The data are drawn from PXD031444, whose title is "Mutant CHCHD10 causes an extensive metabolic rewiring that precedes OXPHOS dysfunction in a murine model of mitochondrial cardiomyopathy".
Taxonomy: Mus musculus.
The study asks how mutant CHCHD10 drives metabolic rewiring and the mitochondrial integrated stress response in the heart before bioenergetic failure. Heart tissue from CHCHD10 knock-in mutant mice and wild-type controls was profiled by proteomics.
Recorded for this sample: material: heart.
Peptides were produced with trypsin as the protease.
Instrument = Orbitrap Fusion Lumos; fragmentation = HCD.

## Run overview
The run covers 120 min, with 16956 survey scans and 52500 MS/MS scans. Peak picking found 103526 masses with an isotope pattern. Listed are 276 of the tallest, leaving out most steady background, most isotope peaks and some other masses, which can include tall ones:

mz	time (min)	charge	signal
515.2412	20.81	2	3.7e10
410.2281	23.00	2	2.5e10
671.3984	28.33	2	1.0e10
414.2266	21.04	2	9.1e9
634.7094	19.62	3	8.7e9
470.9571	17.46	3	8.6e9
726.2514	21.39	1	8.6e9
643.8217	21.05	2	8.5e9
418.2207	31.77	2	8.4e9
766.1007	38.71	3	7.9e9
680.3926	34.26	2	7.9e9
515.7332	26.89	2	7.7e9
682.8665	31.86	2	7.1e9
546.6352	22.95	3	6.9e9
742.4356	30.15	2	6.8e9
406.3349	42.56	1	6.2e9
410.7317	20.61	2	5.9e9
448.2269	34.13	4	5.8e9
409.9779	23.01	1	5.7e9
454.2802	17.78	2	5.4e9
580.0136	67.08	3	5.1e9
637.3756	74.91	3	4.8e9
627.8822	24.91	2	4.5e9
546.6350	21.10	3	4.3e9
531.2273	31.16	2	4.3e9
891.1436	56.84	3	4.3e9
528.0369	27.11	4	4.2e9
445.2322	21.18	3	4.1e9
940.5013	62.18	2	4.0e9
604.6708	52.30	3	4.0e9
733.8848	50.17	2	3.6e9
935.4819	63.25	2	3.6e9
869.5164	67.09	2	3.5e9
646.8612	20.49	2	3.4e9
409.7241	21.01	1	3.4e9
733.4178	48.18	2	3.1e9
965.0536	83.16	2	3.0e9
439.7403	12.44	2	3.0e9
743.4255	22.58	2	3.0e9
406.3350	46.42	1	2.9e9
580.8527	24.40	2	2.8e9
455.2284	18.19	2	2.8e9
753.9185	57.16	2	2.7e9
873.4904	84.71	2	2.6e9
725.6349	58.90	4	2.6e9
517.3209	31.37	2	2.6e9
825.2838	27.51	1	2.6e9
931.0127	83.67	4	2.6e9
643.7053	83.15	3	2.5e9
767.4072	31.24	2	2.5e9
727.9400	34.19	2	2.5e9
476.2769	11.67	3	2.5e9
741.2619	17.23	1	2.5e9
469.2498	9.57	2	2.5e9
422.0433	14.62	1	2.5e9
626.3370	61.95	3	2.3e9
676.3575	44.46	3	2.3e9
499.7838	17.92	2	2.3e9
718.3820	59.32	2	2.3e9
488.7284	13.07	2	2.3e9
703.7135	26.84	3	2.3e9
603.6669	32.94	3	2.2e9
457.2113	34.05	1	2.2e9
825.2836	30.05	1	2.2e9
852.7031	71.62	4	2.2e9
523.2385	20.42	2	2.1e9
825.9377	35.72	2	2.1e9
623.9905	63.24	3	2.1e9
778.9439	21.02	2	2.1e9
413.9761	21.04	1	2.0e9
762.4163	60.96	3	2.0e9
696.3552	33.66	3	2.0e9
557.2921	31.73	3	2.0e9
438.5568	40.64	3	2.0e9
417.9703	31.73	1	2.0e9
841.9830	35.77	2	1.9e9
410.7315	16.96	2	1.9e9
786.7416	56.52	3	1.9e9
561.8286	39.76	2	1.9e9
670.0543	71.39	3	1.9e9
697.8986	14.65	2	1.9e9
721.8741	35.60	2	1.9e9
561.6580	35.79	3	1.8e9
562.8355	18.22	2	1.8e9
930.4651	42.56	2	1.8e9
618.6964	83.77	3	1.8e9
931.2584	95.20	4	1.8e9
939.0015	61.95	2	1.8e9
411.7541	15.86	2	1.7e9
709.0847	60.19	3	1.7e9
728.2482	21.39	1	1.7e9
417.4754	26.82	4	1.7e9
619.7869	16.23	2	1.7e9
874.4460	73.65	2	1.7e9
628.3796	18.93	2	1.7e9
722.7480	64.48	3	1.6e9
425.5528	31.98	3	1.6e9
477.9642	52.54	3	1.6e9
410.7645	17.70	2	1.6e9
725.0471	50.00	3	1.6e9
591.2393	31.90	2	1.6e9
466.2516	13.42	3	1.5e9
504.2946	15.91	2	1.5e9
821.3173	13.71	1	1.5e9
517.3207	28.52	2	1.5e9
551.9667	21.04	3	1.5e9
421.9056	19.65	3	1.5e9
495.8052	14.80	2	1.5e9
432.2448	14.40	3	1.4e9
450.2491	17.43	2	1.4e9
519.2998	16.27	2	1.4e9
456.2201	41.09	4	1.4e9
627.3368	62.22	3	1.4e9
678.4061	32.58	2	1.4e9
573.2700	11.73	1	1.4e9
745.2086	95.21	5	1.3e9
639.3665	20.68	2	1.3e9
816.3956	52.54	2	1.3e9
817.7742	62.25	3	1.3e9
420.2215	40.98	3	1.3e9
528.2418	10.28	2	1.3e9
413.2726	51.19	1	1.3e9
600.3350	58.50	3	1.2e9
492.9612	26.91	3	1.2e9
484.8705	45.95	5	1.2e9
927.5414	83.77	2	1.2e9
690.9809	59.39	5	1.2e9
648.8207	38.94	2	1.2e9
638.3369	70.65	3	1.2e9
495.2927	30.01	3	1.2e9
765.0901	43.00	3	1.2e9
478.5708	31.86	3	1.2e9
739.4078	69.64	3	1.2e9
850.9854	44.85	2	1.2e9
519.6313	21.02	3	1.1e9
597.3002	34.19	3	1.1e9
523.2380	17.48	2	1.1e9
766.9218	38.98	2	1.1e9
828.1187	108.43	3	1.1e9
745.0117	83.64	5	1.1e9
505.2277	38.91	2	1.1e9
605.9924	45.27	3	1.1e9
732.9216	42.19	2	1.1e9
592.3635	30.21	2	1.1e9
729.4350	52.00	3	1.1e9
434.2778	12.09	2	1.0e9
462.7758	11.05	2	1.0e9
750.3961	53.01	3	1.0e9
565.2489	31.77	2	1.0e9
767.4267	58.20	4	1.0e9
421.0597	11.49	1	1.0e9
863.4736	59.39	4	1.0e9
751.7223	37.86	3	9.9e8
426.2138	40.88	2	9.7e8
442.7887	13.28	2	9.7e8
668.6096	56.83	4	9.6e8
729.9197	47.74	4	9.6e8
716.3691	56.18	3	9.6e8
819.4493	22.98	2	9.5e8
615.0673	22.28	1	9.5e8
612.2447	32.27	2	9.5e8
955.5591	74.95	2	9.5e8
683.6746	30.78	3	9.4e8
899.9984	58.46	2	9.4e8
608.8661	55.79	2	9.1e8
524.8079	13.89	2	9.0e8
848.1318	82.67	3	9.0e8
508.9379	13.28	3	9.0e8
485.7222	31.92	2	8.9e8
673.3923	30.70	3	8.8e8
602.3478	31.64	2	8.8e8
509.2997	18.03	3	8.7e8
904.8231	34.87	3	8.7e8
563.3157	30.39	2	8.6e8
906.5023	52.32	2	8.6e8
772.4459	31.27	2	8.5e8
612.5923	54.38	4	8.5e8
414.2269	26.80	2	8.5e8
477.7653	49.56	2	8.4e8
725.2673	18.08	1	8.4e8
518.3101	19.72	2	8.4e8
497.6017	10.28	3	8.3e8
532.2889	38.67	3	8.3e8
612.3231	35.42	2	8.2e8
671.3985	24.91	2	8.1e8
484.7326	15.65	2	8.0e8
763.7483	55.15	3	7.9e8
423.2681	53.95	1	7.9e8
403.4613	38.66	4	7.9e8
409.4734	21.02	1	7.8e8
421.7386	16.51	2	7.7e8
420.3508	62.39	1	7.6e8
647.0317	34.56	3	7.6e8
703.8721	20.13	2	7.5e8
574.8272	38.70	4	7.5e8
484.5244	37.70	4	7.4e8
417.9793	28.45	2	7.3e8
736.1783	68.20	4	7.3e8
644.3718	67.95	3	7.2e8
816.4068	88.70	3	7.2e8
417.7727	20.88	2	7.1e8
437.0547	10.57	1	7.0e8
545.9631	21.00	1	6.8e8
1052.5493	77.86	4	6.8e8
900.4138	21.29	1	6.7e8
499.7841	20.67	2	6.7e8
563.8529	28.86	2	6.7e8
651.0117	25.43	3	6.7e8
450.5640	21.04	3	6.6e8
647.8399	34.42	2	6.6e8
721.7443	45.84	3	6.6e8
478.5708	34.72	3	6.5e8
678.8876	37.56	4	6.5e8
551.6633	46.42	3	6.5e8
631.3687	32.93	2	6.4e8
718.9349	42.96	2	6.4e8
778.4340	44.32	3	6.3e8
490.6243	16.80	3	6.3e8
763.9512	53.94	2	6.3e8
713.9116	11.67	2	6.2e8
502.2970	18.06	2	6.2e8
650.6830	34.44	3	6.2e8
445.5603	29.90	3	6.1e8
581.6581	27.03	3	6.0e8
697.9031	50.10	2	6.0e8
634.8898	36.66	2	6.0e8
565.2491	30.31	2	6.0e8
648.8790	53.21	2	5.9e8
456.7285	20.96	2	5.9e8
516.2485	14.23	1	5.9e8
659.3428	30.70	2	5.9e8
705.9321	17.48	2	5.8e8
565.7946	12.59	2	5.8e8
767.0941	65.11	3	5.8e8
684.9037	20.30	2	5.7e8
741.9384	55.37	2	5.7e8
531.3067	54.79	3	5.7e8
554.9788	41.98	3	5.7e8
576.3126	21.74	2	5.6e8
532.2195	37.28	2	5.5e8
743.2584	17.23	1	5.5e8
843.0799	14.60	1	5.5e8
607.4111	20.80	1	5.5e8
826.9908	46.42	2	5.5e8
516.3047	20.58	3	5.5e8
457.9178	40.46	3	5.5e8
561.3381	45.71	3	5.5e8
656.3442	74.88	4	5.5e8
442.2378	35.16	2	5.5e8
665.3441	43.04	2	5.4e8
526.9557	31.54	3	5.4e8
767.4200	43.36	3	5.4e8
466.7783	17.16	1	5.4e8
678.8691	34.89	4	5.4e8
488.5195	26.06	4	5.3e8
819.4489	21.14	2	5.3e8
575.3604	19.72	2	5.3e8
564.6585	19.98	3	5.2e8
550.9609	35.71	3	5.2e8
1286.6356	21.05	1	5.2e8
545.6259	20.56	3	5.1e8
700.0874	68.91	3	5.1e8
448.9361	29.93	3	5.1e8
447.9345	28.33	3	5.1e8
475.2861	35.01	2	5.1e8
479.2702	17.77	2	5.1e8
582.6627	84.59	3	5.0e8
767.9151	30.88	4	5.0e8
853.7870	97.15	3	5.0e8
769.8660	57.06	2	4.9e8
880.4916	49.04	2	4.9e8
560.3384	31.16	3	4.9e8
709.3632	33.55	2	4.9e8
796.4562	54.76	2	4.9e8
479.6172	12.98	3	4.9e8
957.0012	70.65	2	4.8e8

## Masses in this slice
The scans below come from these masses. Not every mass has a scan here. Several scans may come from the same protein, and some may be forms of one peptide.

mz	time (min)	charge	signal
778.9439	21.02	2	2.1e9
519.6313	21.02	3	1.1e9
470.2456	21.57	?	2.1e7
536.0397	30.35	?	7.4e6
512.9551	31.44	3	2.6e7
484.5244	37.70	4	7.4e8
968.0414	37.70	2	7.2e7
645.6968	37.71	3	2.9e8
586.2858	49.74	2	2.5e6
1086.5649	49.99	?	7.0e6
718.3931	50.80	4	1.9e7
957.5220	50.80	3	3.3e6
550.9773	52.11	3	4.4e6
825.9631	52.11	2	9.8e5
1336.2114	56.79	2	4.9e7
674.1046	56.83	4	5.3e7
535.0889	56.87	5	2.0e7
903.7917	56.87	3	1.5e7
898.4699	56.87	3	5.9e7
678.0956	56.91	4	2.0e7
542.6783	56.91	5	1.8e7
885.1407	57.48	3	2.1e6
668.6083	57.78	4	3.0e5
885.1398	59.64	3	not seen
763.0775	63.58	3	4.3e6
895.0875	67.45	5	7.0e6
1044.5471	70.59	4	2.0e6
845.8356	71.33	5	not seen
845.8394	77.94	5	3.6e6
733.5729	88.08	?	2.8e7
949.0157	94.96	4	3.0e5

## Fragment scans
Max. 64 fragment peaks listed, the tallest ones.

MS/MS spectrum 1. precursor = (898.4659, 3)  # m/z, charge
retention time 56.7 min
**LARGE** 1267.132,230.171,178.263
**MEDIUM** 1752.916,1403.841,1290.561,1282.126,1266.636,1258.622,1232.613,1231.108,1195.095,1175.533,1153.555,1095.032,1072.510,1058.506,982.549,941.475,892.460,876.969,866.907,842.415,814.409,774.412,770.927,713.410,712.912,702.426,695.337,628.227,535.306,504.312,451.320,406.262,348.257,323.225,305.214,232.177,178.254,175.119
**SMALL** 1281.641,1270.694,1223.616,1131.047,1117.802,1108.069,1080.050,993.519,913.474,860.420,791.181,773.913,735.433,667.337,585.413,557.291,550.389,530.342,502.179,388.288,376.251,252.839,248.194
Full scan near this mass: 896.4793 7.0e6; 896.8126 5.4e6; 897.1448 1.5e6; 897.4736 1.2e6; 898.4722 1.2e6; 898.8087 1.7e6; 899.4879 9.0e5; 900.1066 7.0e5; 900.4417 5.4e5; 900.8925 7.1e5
Hits:
  [TMTpro]-TEC[Carbamidomethyl]FVPDDK[TMTpro]EEYVK[TMTpro] plus a sodium ion in place of a proton (+21.982 Da), site not determined: fairly high, 90%
From: Myosin-6 (Myh6, Q02566)
Assigned peaks:
941.48 b5+
451.32 y1+
1290.56 b8+
305.21 cleaved tag
1072.51 b12++
876.97 y9++
695.34 b3+
1153.56 b7+
1752.92 y9+
770.93 y7++
702.43 y6++
406.26 b1+
892.46 precursor-H2O+++
535.31 b2+
1403.84 y6+
667.34 a3+
913.47 a5+
1080.05 y12++
550.39 y2+

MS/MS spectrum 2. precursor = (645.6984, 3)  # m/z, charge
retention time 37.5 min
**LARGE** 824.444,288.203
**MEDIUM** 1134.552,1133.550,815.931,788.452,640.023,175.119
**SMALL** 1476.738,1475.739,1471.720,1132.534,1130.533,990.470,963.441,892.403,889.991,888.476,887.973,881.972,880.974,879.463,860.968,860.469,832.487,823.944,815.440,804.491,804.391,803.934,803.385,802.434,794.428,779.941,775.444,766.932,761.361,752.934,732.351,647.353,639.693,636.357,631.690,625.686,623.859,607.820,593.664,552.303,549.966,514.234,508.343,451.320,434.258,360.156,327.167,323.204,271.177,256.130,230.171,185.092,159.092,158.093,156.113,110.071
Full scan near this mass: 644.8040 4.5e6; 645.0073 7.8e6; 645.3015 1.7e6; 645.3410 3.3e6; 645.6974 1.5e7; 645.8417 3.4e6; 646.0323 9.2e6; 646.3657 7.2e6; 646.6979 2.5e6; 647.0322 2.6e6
Hits:
  [TMTpro]-ERLEAQTRPFDIR: high, 99%
From: Myosin-6 (Myh6, Q02566)
Assigned peaks:
824.44 b11++
288.20 y2+
815.93 b11-NH3++
640.02 precursor-NH3+++
175.12 y1+
271.18 y2-NH3+
815.44 b11-H2O++
639.69 precursor-H2O+++
647.35 y5+
636.36 b8-NH3++
832.49 b4+
552.30 y9++
766.93 b10++
360.16 PFD internal
434.26 b1+
158.09 y1-NH3+
607.82 y10-H2O++
804.49 a4+

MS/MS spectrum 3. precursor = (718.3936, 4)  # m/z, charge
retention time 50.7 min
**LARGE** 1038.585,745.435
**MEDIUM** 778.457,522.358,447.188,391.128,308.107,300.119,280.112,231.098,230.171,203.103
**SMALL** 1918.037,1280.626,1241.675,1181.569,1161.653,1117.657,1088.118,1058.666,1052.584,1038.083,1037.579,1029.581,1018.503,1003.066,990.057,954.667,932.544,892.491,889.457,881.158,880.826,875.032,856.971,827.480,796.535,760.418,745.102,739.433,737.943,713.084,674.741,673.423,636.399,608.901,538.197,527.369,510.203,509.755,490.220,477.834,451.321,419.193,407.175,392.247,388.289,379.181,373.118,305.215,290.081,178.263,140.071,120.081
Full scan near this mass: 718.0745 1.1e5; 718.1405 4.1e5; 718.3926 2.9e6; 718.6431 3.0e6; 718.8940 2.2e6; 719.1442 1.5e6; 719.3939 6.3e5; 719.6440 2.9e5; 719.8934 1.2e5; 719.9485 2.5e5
Hits:
  TEC[Carbamidomethyl]FVPDDK[TMTpro]EEYVK[TMTpro]AK[TMTpro]: high, 99%
From: Myosin-6 (Myh6, Q02566)
Assigned peaks:
745.44 y11+++
391.13 b3+
280.11 C[Carbamidomethyl]F-CO internal
308.11 C[Carbamidomethyl]F internal
231.10 b2+
203.10 a2+
778.46 y12+++
522.36 y2+
451.32 y1+
636.40 y8+++
407.18 C[Carbamidomethyl]FV internal
674.74 y9+++
608.90 y5++
538.20 b4+
881.16 y14+++ M+1
527.37 y4++
477.83 y3++
305.22 cleaved tag
673.42 y6++
827.48 y13+++
713.08 y10+++
954.67 y3+
510.20 a4+
737.94 y7++
120.08 immonium F
1018.50 PDDK[TMTpro]EE internal
880.83 y14+++
290.08 EC[Carbamidomethyl] internal
373.12 b3-H2O+
1117.66 y11++
889.46 PDDK[TMTpro]E internal
760.42 PDDK[TMTpro] internal

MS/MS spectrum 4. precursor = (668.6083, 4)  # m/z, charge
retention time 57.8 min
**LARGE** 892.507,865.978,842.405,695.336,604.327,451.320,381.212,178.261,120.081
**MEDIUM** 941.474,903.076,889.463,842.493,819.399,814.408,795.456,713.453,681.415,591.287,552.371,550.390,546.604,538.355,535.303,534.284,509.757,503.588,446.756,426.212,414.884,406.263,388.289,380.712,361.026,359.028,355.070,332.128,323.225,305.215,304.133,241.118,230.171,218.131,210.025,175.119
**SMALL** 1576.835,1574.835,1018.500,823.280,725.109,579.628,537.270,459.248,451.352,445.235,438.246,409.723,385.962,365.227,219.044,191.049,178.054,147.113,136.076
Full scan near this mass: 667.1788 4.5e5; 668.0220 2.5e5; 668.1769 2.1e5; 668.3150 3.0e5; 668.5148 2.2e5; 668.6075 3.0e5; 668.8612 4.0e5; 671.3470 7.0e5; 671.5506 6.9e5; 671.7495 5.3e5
Against scan 1, this peptide measures about 21.97 Da lighter. The peaks in common include that scan's b1+, b2+, b3+, b5+, y1+ and y2+. Shifted by that mass, divided by the ion's charge: scan 1's y9++ to 865.98.
Hits:
  [TMTpro]-TEC[Carbamidomethyl]FVPDDK[TMTpro]EEYVK[TMTpro]: high, 99%
From: Myosin-6 (Myh6, Q02566)
Assigned peaks:
451.32 y1+
865.98 y9++
842.41 b4+
695.34 b3+
120.08 immonium F
550.39 y2+
814.41 a4+
713.45 y3+
535.30 b2+
941.47 b5+
305.22 cleaved tag
406.26 b1+
842.49 y4+
889.46 PDDK[TMTpro]E internal
136.08 immonium Y
1018.50 PDDK[TMTpro]EE internal

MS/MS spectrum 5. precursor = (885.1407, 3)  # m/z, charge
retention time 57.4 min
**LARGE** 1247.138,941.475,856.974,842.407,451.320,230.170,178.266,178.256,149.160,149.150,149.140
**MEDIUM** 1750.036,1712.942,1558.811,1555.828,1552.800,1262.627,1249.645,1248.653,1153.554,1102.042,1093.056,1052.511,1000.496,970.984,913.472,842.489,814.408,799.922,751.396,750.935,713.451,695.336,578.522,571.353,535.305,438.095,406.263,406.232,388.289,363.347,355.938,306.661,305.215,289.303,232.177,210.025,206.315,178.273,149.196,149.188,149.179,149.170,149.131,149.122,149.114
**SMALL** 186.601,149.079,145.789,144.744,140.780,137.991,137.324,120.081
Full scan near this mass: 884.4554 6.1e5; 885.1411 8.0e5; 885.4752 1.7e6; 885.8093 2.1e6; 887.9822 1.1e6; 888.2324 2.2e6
Relative to scan 4, the neutral mass is about 18.00 Da lighter. The peaks in common include that scan's b1+, b2+, b3+, b4+, b5+, y1+, y3+ and y4+. Shifted by that mass, divided by the ion's charge: that scan's y9++ to 856.97.
Hits:
  [TMTpro]-TEC[Carbamidomethyl]FVPDD[Dehydrated]K[TMTpro]EEYVK[TMTpro]: low, 60%
  [TMTpro]-TEC[Carbamidomethyl]FVPDDK[TMTpro]E[Dehydrated]EYVK[TMTpro]: very low, 30%
The peaks do not settle the modification site.
From: Myosin-6 (Myh6, Q02566)
Assigned peaks, assuming the first:
941.48 b5+
842.41 b4+
451.32 y1+
856.97 y9++
695.34 b3+
814.41 a4+
305.22 cleaved tag
1052.51 b12++
406.26 b1+
713.45 y3+
1712.94 y9+
535.31 b2+
970.98 b11++
1102.04 b13++
750.94 y7++
1000.50 PDD[Dehydrated]K[TMTpro]EE internal
1153.55 b7+
842.49 y4+
799.92 y8-NH3++
1093.06 b13-H2O++
120.08 immonium F

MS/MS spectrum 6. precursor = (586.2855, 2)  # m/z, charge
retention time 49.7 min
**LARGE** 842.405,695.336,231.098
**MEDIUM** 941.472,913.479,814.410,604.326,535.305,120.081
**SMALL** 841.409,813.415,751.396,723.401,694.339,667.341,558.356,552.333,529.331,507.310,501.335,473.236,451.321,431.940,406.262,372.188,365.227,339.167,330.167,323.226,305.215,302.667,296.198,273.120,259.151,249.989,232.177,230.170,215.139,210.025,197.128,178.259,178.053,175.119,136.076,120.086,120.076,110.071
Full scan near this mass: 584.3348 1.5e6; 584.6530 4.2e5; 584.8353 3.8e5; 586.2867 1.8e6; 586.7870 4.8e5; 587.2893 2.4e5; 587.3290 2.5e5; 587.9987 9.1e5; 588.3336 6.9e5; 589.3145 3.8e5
Relative to scan 4, this peptide measures about 1499.85 Da lighter. The peaks in common include scan 4's b1+, b2+, b3+, b4+ and b5+.
Hits:
  [TMTpro]-TEC[Carbamidomethyl]FVPD: fairly high, 90%
From: Myosin-6 (Myh6, Q02566)
Assigned peaks:
231.10 y2+
842.41 b4+
695.34 b3+
814.41 a4+
120.08 immonium F
941.47 b5+
535.31 b2+
913.48 a5+
667.34 a3+
406.26 b1+
305.22 cleaved tag
197.13 VP internal
330.17 y3+
507.31 a2+

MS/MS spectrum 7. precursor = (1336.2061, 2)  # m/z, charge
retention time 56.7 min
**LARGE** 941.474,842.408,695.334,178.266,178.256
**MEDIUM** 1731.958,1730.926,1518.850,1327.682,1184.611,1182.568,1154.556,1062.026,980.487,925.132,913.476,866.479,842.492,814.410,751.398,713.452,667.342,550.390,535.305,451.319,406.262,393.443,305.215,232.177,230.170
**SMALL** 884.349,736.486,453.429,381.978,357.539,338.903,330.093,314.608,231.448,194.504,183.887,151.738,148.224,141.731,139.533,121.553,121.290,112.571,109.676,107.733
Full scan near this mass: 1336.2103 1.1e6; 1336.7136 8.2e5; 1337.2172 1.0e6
Same neutral mass as scan 4, in a different charge state. Shared peaks include scan 4's b2+, b3+, b4+, b5+, y1+, y2+, y3+ and y4+.
Hits:
  [TMTpro]-TEC[Carbamidomethyl]FVPDDK[TMTpro]EEYVK[TMTpro]: high, 99%
From: Myosin-6 (Myh6, Q02566)
Assigned peaks:
842.41 b4+
941.47 b5+
695.33 b3+
451.32 y1+
814.41 a4+
305.22 cleaved tag
535.31 b2+
713.45 y3+
842.49 y4+
550.39 y2+
913.48 a5+
406.26 b1+
1327.68 precursor-NH3++
667.34 a3+
1730.93 y9+
1518.85 y7+

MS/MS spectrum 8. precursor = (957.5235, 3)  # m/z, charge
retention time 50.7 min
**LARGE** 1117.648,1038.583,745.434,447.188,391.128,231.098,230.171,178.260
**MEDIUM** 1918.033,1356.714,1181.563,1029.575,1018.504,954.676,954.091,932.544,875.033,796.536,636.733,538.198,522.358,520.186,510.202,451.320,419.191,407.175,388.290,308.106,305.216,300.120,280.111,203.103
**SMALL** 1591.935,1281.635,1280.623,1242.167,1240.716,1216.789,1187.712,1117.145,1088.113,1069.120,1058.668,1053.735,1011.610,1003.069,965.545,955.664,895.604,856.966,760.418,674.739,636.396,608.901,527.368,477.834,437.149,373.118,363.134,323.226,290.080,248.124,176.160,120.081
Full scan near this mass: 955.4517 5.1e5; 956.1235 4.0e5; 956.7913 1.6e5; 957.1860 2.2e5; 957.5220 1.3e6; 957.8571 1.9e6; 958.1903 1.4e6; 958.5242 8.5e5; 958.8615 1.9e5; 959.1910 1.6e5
Same neutral mass as scan 3, in a different charge state and at about the same time. The peaks in common include that scan's b3+, b4+, y1+, y2+, y3++, y4++, y5++ and y11++.
Hits:
  TEC[Carbamidomethyl]FVPDDK[TMTpro]EEYVK[TMTpro]AK[TMTpro]: high, 99%
From: Myosin-6 (Myh6, Q02566)
Assigned peaks:
391.13 b3+
1117.65 y11++
231.10 b2+
451.32 y1+
522.36 y2+
538.20 b4+
510.20 a4+
305.22 cleaved tag
203.10 a2+
1018.50 PDDK[TMTpro]EE internal
407.18 C[Carbamidomethyl]FV internal
954.09 y8++
520.19 b4-H2O+
1011.61 y9++
477.83 y3++
527.37 y4++
1216.79 y5+
120.08 immonium F
1069.12 y10++
760.42 PDDK[TMTpro] internal
373.12 b3-H2O+
1053.74 y4+
1240.72 y13++
437.15 EC[Carbamidomethyl]F internal
608.90 y5++
363.13 a3+

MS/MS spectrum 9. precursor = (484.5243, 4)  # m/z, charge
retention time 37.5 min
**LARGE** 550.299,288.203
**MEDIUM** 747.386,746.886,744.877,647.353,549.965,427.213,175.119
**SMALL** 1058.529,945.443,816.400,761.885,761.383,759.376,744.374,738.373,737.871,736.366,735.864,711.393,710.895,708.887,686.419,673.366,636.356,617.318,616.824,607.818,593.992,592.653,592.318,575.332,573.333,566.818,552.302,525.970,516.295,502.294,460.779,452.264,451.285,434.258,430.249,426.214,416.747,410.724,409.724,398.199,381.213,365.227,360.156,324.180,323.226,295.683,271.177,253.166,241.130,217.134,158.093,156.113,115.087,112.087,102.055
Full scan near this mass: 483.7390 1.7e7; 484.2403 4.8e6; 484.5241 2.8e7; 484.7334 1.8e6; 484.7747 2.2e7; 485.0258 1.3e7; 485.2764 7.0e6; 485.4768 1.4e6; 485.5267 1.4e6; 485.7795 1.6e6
Same neutral mass as scan 2, in a different charge state and at about the same time. The peaks in common include scan 2's b1+, y1+, y2+, y5+ and y9++.
Hits:
  [TMTpro]-ERLEAQTRPFDIR: high, 99%
From: Myosin-6 (Myh6, Q02566)
Assigned peaks:
288.20 y2+
550.30 y4+
549.97 b11+++
175.12 y1+
647.35 y5+
573.33 b2-NH3+
271.18 y2-NH3+
360.16 PFD internal
516.30 b6++
416.75 b4++
434.26 b1+
430.25 b8+++
295.68 b2++
636.36 b8-NH3++
552.30 y9++
607.82 y10-H2O++
112.09 immonium R-NH3
158.09 y1-NH3+
452.26 b5++
686.42 b3-NH3+
566.82 b7++
673.37 y11++
616.82 y10++
324.18 y5++
102.06 immonium E

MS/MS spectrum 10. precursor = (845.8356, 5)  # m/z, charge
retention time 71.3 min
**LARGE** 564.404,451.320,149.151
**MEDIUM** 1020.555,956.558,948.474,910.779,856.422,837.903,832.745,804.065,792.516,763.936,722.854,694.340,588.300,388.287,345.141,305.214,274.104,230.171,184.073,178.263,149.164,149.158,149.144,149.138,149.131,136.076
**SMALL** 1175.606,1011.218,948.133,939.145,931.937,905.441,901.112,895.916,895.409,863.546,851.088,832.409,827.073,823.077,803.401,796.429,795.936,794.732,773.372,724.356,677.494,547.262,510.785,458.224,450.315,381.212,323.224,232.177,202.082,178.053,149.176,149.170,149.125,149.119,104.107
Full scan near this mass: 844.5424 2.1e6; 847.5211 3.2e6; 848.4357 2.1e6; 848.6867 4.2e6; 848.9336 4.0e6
Hits:
  [TMTpro]-QREEQAEPDGTEVADK[TMTpro]AGYLM[Oxidation]GLNSAEM[Oxidation]LK[TMTpro]: low, 60%
From: a variant or close relative of Myosin-6 (Myh6, Q02566), if the peptide is right
Assigned peaks:
451.32 y1+
564.40 y2+
588.30 b7++
694.34 b9++
305.21 cleaved tag
136.08 immonium Y
274.10 DGT internal
722.85 b10++
837.90 b12++
1175.61 b7+
773.37 b11++

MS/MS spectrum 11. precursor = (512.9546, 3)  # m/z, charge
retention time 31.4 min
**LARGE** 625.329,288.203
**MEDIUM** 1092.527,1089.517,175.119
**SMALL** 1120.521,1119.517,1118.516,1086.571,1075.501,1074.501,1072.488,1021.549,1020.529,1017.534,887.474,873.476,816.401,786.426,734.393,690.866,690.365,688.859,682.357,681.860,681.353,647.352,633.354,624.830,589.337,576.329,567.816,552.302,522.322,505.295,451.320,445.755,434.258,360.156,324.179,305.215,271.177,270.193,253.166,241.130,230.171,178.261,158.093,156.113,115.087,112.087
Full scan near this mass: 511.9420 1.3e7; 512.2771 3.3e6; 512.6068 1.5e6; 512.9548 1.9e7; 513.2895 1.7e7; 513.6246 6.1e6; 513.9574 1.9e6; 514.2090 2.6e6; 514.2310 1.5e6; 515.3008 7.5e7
Against scan 9, this peptide measures about 398.23 Da lighter. Recurring here: scan 9's b1+, y1+, y2+, y5+, y5++ and y9++.
Hits:
  [TMTpro]-EAQTRPFDIR: high, 99%
From: Myosin-6 (Myh6, Q02566)
Assigned peaks:
288.20 y2+
625.33 b8++
175.12 y1+
647.35 y5+
271.18 y2-NH3+
434.26 b1+
445.76 b5++
505.30 b2+
633.35 b3+
360.16 PFD internal
552.30 y9++
158.09 y1-NH3+
1086.57 y9-NH3+
887.47 y7-NH3+
305.22 cleaved tag
873.48 b5-NH3+
567.82 b7++
324.18 y5++
112.09 immonium R-NH3
786.43 y6-NH3+
270.19 y2-H2O+

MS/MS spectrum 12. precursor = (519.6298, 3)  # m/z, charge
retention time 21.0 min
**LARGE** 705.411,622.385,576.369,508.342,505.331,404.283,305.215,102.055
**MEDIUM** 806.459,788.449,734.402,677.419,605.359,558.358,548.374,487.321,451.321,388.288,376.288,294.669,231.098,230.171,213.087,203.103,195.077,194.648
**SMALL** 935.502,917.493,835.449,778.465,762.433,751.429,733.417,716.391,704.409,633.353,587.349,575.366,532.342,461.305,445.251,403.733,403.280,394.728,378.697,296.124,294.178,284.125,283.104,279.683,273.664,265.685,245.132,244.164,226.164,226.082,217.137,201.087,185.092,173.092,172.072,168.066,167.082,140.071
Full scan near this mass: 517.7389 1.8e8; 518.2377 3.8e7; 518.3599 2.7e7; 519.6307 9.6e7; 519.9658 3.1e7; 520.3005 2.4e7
Hits:
  [TMTpro]-VTAETENGK[TMTpro]: high, 99%
From: Myosin-6 (Myh6, Q02566) (or a close relative)
Assigned peaks:
576.37 b3+
705.41 b4+
508.34 y2+
505.33 b2+
404.28 b1+
622.39 y3+
102.06 immonium E
305.22 cleaved tag
605.36 y3-NH3+
451.32 y1+
788.45 b5-H2O+
487.32 b2-H2O+
376.29 a1+
558.36 b3-H2O+
806.46 b5+
213.09 ET-H2O internal
677.42 a4+
734.40 y4-NH3+
203.10 ET-CO internal
548.37 a3+
231.10 ET internal
935.50 b6+
751.43 y4+
173.09 TA internal
201.09 AE internal
733.42 y4-H2O+
172.07 NG internal
835.45 y5-NH3+
778.47 a5+
917.49 b6-H2O+
226.16 y1++

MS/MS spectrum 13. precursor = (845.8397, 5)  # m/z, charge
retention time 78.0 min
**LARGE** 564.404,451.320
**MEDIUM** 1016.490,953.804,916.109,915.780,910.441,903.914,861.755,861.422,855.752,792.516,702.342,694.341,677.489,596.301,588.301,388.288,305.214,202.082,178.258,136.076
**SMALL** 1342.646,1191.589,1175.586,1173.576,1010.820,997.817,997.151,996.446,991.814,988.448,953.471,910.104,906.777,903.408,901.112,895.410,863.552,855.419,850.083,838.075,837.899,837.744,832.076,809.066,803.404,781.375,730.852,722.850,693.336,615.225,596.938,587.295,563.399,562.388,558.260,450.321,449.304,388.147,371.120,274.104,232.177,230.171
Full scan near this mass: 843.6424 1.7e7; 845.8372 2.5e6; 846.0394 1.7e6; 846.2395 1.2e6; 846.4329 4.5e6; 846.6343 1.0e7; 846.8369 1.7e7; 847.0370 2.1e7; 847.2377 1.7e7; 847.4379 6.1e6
Hits:
  [TMTpro]-QREEQAEPDGTEVADK[TMTpro]AGYLM[Oxidation]GLNSAEM[Oxidation]LK[TMTpro]: low, 60%
From: a variant or close relative of Myosin-6 (Myh6, Q02566), if the peptide is right
Assigned peaks:
451.32 y1+
564.40 y2+
136.08 immonium Y
588.30 b7++
694.34 b9++
305.21 cleaved tag
274.10 DGT internal
1175.59 b7+
722.85 b10++
837.90 b12++

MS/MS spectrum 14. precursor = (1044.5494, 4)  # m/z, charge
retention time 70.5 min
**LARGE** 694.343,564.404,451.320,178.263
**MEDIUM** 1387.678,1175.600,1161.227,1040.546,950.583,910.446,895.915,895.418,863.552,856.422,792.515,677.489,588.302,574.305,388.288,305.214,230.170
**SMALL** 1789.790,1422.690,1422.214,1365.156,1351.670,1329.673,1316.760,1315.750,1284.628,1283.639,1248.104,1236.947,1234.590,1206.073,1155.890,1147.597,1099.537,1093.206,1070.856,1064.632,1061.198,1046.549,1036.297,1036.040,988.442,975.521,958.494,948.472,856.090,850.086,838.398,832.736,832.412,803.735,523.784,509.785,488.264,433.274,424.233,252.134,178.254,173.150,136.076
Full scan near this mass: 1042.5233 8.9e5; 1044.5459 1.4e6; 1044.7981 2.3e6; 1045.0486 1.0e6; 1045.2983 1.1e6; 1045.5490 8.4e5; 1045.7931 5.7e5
Hits:
  [TMTpro]-QREEQAEPDGTEVAD[Dehydrated]K[TMTpro]AGYLMGLNSAEMLK[TMTpro]: very low, 10%
  [TMTpro]-QREEQAEPDGT[Dehydrated]EVADK[TMTpro]AGYLMGLNSAEMLK[TMTpro]: very low, 10%
  [TMTpro]-QREEQAEPDGTEVADK[TMTpro]AGYLMGLNSAE[Dehydrated]MLK[TMTpro]: very low, 5%
  [TMTpro]-QREEQAEPDGTEVADK[TMTpro]AGYLMGLNS[Dehydrated]AEMLK[TMTpro]: very low, 5%
The peaks do not settle the modification site.
From: a variant or close relative of Myosin-6 (Myh6, Q02566), if the peptide is right
Assigned peaks, assuming the first:
451.32 y1+
564.40 y2+
694.34 b9++
588.30 b7++
1175.60 b7+
305.21 cleaved tag
1387.68 b9+
1147.60 a7+
523.78 b6++
488.26 b5++
136.08 immonium Y
424.23 b4++
958.49 b5-NH3+
975.52 b5+
433.27 b1+
1046.55 b6+

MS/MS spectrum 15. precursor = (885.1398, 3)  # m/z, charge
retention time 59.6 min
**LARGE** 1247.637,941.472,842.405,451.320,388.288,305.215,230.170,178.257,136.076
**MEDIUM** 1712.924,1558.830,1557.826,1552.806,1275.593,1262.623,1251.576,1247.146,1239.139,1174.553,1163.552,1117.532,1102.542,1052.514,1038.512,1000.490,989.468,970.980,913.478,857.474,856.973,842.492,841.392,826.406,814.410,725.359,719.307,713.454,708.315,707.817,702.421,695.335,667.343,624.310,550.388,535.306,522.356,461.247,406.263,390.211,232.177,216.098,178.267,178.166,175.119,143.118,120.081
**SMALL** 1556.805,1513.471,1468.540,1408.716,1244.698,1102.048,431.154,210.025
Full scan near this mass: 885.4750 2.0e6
Against scan 7, the neutral mass is about 18.00 Da lighter. Recurring here: that scan's b2+, b3+, b4+, b5+, y1+, y2+, y3+ and y4+. Moved by the same mass: scan 7's y9+ to 1712.92.
Hits:
  [TMTpro]-TEC[Carbamidomethyl]FVPD[Dehydrated]DK[TMTpro]EEYVK[TMTpro]: low, 55%
  [TMTpro]-TEC[Carbamidomethyl]FVPDD[Dehydrated]K[TMTpro]EEYVK[TMTpro]: very low, 35%
The peaks do not settle the modification site.
From: Myosin-6 (Myh6, Q02566)
Assigned peaks, assuming the first:
451.32 y1+
842.41 b4+
941.47 b5+
136.08 immonium Y
305.22 cleaved tag
695.34 b3+
713.45 y3+
814.41 a4+
535.31 b2+
550.39 y2+
857.47 y9++ M+1
1117.53 b7-H2O+
406.26 b1+
913.48 a5+
1000.49 PD[Dehydrated]DK[TMTpro]EE internal
1712.92 y9+
1052.51 b12++
1102.54 b13++ M+1
667.34 a3+
702.42 y6++
856.97 y9++
842.49 y4+
120.08 immonium F
970.98 b11++
1102.05 b13++

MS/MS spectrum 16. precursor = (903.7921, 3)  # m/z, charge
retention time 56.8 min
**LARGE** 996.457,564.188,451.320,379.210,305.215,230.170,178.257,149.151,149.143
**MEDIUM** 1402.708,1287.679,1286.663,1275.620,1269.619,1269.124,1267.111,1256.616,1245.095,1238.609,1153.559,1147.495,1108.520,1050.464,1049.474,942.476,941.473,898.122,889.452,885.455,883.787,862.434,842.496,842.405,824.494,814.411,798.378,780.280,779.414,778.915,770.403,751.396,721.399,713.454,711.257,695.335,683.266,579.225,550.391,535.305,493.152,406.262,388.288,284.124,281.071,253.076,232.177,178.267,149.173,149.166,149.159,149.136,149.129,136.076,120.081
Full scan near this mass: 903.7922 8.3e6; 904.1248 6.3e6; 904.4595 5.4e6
Relative to scan 4, this peptide measures about 37.95 Da heavier. Recurring here: that scan's b2+, b3+, b4+, b5+, y1+, y2+, y3+ and y4+.
Hits:
  [TMTpro]-TEC[Carbamidomethyl]FVPDDK[TMTpro]EEYVK[TMTpro] with a calcium ion in place of two protons (+37.947 Da) (unlocalised): fairly high, 90%
From: Myosin-6 (Myh6, Q02566)
Assigned peaks:
451.32 y1+
305.22 cleaved tag
842.41 b4+
942.48 b5+ M+1
941.47 b5+
695.34 b3+
535.31 b2+
136.08 immonium Y
713.45 y3+
770.40 y7-NH3++
898.12 precursor-NH3+++
120.08 immonium F
721.40 y6++
814.41 a4+
550.39 y2+
406.26 b1+
779.41 y7++ M+1
1153.56 b7+
778.92 y7++
842.50 y4+
824.49 y4-H2O+

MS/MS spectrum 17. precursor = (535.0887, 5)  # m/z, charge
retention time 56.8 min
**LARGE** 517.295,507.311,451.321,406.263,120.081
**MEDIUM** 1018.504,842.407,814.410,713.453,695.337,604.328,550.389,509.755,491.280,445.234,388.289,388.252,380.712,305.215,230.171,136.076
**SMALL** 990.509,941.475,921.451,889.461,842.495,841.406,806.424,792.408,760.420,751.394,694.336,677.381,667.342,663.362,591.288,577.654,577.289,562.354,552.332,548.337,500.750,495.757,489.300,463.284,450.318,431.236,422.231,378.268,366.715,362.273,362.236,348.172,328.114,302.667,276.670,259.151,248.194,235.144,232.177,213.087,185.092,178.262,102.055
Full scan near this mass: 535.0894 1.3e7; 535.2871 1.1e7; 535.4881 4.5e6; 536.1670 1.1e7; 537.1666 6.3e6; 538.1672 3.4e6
Same neutral mass as scan 4, at another charge. Recurring here: scan 4's b1+, b3+, b4+, b5+, y1+, y2+, y3+ and y4+.
Hits:
  [TMTpro]-TEC[Carbamidomethyl]FVPDDK[TMTpro]EEYVK[TMTpro]: high, 99%
From: Myosin-6 (Myh6, Q02566)
Assigned peaks:
507.31 a2+
406.26 b1+
451.32 y1+
120.08 immonium F
517.30 b2-H2O+
695.34 b3+
842.41 b4+
550.39 y2+
136.08 immonium Y
305.22 cleaved tag
713.45 y3+
1018.50 PDDK[TMTpro]EE internal
814.41 a4+
328.11 PDD internal
941.48 b5+
667.34 a3+
889.46 PDDK[TMTpro]E internal
213.09 PD internal
378.27 a1+
760.42 PDDK[TMTpro] internal
102.06 immonium E
663.36 DDK[TMTpro] internal
577.65 y9+++
842.50 y4+
792.41 DDK[TMTpro]E internal
548.34 DK[TMTpro] internal
562.35 K[TMTpro]E internal
185.09 PD-CO internal
806.42 DK[TMTpro]EE internal
677.38 DK[TMTpro]E internal

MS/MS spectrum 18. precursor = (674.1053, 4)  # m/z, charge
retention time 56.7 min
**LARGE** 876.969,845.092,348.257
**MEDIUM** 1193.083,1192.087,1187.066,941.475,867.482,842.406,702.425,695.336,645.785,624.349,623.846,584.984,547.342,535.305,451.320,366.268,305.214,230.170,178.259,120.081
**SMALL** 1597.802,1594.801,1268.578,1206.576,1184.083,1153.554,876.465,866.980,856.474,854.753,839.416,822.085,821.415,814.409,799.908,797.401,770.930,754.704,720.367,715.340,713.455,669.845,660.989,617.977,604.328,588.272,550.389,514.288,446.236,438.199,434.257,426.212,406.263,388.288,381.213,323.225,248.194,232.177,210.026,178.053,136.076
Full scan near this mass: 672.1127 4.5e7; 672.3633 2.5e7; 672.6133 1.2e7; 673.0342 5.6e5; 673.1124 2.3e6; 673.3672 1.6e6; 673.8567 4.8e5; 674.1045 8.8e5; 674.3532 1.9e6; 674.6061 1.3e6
Hits: no peptide assigned

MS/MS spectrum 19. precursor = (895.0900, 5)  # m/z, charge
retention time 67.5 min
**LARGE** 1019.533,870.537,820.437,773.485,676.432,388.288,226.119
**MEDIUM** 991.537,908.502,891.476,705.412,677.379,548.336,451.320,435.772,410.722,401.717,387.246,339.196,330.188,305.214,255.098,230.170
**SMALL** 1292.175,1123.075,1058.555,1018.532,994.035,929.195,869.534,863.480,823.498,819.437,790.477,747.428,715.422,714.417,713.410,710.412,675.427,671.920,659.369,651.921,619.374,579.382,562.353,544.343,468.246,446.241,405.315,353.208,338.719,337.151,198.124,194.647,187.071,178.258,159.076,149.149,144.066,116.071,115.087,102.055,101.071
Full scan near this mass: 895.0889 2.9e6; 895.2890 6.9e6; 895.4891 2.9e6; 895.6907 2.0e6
Hits:
  [Acetyl]-TEK[TMTpro]DAQPQLEEADDDLDSK[TMTpro]LNYK[TMTpro]PPPQK[TMTpro]: fairly high, 90%
From: Rho GDP-dissociation inhibitor 2 (Arhgdib, Q61599)
Assigned peaks:
870.54 y5+
1019.53 b6+
773.49 y4+
226.12 QP internal
820.44 b4+
676.43 y3+
305.21 cleaved tag
891.48 b5+
435.77 y5++
255.10 b2-H2O+
387.25 y4++
548.34 K[TMTpro]D internal
677.38 EK[TMTpro]D internal
451.32 y1+
705.41 b3+
401.72 b4-H2O++
410.72 b4++
991.54 a6+
144.07 b1+
353.21 b3++
468.25 PQLE internal
198.12 QP-CO internal
102.06 immonium E
659.37 EK[TMTpro]D-H2O internal
338.72 y3++
187.07 DA internal
101.07 immonium Q
651.92 y6++
710.41 NYK[TMTpro] internal
619.37 K[TMTpro]DA internal
863.48 a5+
747.43 K[TMTpro]DAQ internal
790.48 y8++
562.35 y2-NH3+
579.38 y2+
446.24 b5++
116.07 a1+
929.20 y16+++
823.50 K[TMTpro]LNY internal
159.08 DA-CO internal

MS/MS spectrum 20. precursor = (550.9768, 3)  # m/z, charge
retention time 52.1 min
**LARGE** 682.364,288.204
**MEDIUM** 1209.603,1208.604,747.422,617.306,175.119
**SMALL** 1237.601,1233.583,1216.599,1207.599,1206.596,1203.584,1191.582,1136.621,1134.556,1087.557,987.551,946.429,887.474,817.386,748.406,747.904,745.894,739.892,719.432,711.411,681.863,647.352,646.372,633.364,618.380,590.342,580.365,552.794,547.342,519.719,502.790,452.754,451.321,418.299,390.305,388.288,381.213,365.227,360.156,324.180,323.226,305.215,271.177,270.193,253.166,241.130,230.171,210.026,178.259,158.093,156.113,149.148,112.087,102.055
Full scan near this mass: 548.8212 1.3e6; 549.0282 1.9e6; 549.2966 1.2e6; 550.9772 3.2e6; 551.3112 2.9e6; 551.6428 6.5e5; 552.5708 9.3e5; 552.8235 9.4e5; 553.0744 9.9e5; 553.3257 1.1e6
Relative to scan 11, this peptide measures about 114.07 Da heavier. The peaks in common include scan 11's y1+, y2+, y5+ and y5++. Shifted by that mass, divided by the ion's charge: that scan's b3+ to 747.42 (b4+ here), b5++ to 502.79 (b6++ here), b8++ to 682.36 (b9++ here).
Hits:
  [TMTpro]-LEAQ[Deamidated]TRPFDIR: high, 99%
From: Myosin-6 (Myh6, Q02566)
Assigned peaks:
288.20 y2+
682.36 b9++
175.12 y1+
747.42 b4+
452.75 y7++
647.35 y5+
547.34 b2+
271.18 y2-NH3+
618.38 b3+
502.79 b6++
418.30 b1+
360.16 PFD internal
552.79 y9++
305.22 cleaved tag
158.09 y1-NH3+
324.18 y5++
719.43 a4+
887.47 y7-NH3+
1216.60 y10-NH3+
112.09 immonium R-NH3
102.06 immonium E
987.55 b6-NH3+
270.19 y2-H2O+
390.31 a1+
1087.56 y9-NH3+

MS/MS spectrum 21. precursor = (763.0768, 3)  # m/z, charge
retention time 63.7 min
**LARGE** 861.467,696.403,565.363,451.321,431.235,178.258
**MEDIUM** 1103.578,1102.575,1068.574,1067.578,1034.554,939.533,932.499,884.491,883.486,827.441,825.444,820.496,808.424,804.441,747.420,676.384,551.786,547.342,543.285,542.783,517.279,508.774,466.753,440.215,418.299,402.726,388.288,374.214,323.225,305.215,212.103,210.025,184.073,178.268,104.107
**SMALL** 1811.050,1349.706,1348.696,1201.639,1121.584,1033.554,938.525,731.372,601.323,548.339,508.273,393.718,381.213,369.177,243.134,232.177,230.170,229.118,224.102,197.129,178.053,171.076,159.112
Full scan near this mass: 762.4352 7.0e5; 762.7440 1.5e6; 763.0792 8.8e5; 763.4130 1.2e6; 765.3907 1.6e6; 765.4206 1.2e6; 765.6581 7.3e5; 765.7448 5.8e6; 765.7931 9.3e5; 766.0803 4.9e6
Hits:
  [TMTpro]-LEEASGATSAQIEMNK[TMTpro]: fairly high, 85%
  [TMTpro]-LEEAGSATSAQIEMNK[TMTpro]: very low, 10%
These differ by one swap of neighbours.
From: a variant or close relative of Myosin-6 (Myh6, Q02566)
Assigned peaks, assuming the first:
451.32 y1+
565.36 y2+
696.40 y3+
825.44 y4+
676.38 b3+
305.22 cleaved tag
747.42 b4+
547.34 b2+
418.30 b1+
808.42 y4-NH3+
938.53 y5+
548.34 y2-NH3+

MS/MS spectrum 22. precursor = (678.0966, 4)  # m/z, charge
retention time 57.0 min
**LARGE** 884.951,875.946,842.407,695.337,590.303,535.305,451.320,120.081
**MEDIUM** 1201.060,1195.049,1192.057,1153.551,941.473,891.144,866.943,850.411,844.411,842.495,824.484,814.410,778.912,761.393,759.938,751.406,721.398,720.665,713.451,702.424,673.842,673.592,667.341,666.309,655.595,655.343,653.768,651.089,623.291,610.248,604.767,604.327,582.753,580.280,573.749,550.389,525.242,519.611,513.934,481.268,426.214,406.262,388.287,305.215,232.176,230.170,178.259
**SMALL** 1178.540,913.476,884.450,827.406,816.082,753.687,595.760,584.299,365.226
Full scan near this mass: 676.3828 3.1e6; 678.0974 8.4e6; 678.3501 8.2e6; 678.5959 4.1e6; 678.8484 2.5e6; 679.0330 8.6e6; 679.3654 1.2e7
Same neutral mass as scan 16, in a different charge state and at about the same time. A modification may sit on another residue here, which would move the fragments between the two sites. The peaks in common include that scan's b4+, b5+, b7+, y1+, y2+, y3+, y4+ and y7++.
Hits:
  [TMTpro]-TEC[Carbamidomethyl]FVPDDK[TMTpro]EEYVK[TMTpro] + a calcium ion in place of two protons (+37.947 Da) (site open): fairly high, 90%
From: Myosin-6 (Myh6, Q02566)
Assigned peaks:
884.95 y9++
695.34 b3+
842.41 b4+
451.32 y1+
120.08 immonium F
875.95 y9-H2O++
535.31 b2+
590.30 y9+++
941.47 b5+
673.59 precursor-H2O++++
550.39 y2+
814.41 a4+
713.45 y3+
305.22 cleaved tag
778.91 y7++
673.84 precursor-NH3++++
702.42 y6++
842.50 y4+
519.61 y7+++
1153.55 b7+
824.48 y4-H2O+
406.26 b1+
667.34 a3+
913.48 a5+

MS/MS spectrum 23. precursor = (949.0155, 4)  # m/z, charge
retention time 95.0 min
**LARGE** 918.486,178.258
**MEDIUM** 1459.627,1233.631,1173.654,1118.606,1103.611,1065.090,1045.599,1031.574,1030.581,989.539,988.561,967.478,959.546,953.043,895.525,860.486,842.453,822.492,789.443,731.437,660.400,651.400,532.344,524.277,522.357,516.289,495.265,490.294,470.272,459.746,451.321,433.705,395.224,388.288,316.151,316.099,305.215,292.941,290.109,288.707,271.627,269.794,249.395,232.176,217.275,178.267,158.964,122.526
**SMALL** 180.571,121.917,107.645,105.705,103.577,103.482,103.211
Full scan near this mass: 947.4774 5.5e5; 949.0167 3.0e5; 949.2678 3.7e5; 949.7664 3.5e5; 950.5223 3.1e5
Hits:
  [TMTpro]-NLQEEISDLTEQIAETGK[TMTpro]NLQEVEK[TMTpro] plus a sodium ion in place of a proton (+21.982 Da), site not determined: low, 40%
From: a variant or close relative of Myosin-6 (Myh6, Q02566), if the peptide is right
Assigned peaks:
918.49 b5+
660.40 b3+
1031.57 b6+
789.44 b4+
1233.63 b8+
988.56 y12++
953.04 y11++
451.32 y1+
1118.61 b7+
532.34 b2+
316.15 ISD internal
1173.65 y15++
305.22 cleaved tag

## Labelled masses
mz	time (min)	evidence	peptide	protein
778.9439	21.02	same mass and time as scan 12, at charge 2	[TMTpro]-VTAETENGK[TMTpro]	Myh6 (or a close relative)
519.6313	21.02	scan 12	[TMTpro]-VTAETENGK[TMTpro]	Myh6 (or a close relative)
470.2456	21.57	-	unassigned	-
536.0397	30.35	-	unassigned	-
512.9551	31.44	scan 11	[TMTpro]-EAQTRPFDIR	Myh6
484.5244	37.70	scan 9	[TMTpro]-ERLEAQTRPFDIR	Myh6
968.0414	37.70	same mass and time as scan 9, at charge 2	[TMTpro]-ERLEAQTRPFDIR	Myh6
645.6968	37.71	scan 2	[TMTpro]-ERLEAQTRPFDIR	Myh6
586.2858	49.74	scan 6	[TMTpro]-TEC[Carbamidomethyl]FVPD	Myh6
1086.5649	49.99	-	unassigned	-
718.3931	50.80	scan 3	TEC[Carbamidomethyl]FVPDDK[TMTpro]EEYVK[TMTpro]AK[TMTpro]	Myh6
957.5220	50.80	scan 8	TEC[Carbamidomethyl]FVPDDK[TMTpro]EEYVK[TMTpro]AK[TMTpro]	Myh6
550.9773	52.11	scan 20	[TMTpro]-LEAQ[Deamidated]TRPFDIR	Myh6
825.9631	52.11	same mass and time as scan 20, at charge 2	[TMTpro]-LEAQ[Deamidated]TRPFDIR	Myh6
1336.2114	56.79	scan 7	[TMTpro]-TEC[Carbamidomethyl]FVPDDK[TMTpro]EEYVK[TMTpro]	Myh6
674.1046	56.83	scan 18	unassigned	-
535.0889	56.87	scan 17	[TMTpro]-TEC[Carbamidomethyl]FVPDDK[TMTpro]EEYVK[TMTpro]	Myh6
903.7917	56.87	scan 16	[TMTpro]-TEC[Carbamidomethyl]FVPDDK[TMTpro]EEYVK[TMTpro] plus a calcium ion in place of two protons (+37.947 Da), site not determined	Myh6
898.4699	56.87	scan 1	[TMTpro]-TEC[Carbamidomethyl]FVPDDK[TMTpro]EEYVK[TMTpro] with a sodium ion in place of a proton (+21.982 Da); the site is not settled	Myh6
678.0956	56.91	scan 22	[TMTpro]-TEC[Carbamidomethyl]FVPDDK[TMTpro]EEYVK[TMTpro] with a calcium ion in place of two protons (+37.947 Da) (unlocalised)	Myh6
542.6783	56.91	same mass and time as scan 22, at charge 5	[TMTpro]-TEC[Carbamidomethyl]FVPDDK[TMTpro]EEYVK[TMTpro] plus a calcium ion in place of two protons (+37.947 Da), site not determined	Myh6
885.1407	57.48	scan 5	[TMTpro]-TEC[Carbamidomethyl]FVPDD[Dehydrated]K[TMTpro]EEYVK[TMTpro] (site uncertain)	Myh6
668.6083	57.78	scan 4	[TMTpro]-TEC[Carbamidomethyl]FVPDDK[TMTpro]EEYVK[TMTpro]	Myh6
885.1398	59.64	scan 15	[TMTpro]-TEC[Carbamidomethyl]FVPD[Dehydrated]DK[TMTpro]EEYVK[TMTpro] (site uncertain)	Myh6
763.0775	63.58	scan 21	[TMTpro]-LEEASGATSAQIEMNK[TMTpro]	a variant or close relative of Myh6
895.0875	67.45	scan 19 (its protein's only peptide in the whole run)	[Acetyl]-TEK[TMTpro]DAQPQLEEADDDLDSK[TMTpro]LNYK[TMTpro]PPPQK[TMTpro]	Arhgdib (rests on one peptide)
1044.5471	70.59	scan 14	[TMTpro]-QREEQAEPDGTEVAD[Dehydrated]K[TMTpro]AGYLMGLNSAEMLK[TMTpro] (only a guess)	a variant or close relative of Myh6, if the peptide is right
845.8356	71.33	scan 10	[TMTpro]-QREEQAEPDGTEVADK[TMTpro]AGYLM[Oxidation]GLNSAEM[Oxidation]LK[TMTpro] (uncertain)	a variant or close relative of Myh6, if the peptide is right
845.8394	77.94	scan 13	[TMTpro]-QREEQAEPDGTEVADK[TMTpro]AGYLM[Oxidation]GLNSAEM[Oxidation]LK[TMTpro] (uncertain)	a variant or close relative of Myh6, if the peptide is right
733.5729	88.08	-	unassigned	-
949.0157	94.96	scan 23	[TMTpro]-NLQEEISDLTEQIAETGK[TMTpro]NLQEVEK[TMTpro] plus a sodium ion in place of a proton (+21.982 Da), site not determined (only a guess)	a variant or close relative of Myh6, if the peptide is right

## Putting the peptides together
- Scans 1, 2, 3, 4, 5, 6, 7, 8, 9, 11, 12, 15, 16, 17, 20, 21 and 22: 8 peptides of Myosin-6 (Myh6, Q02566) or of its close relatives. Scans 10, 13, 14 and 23 may belong here too.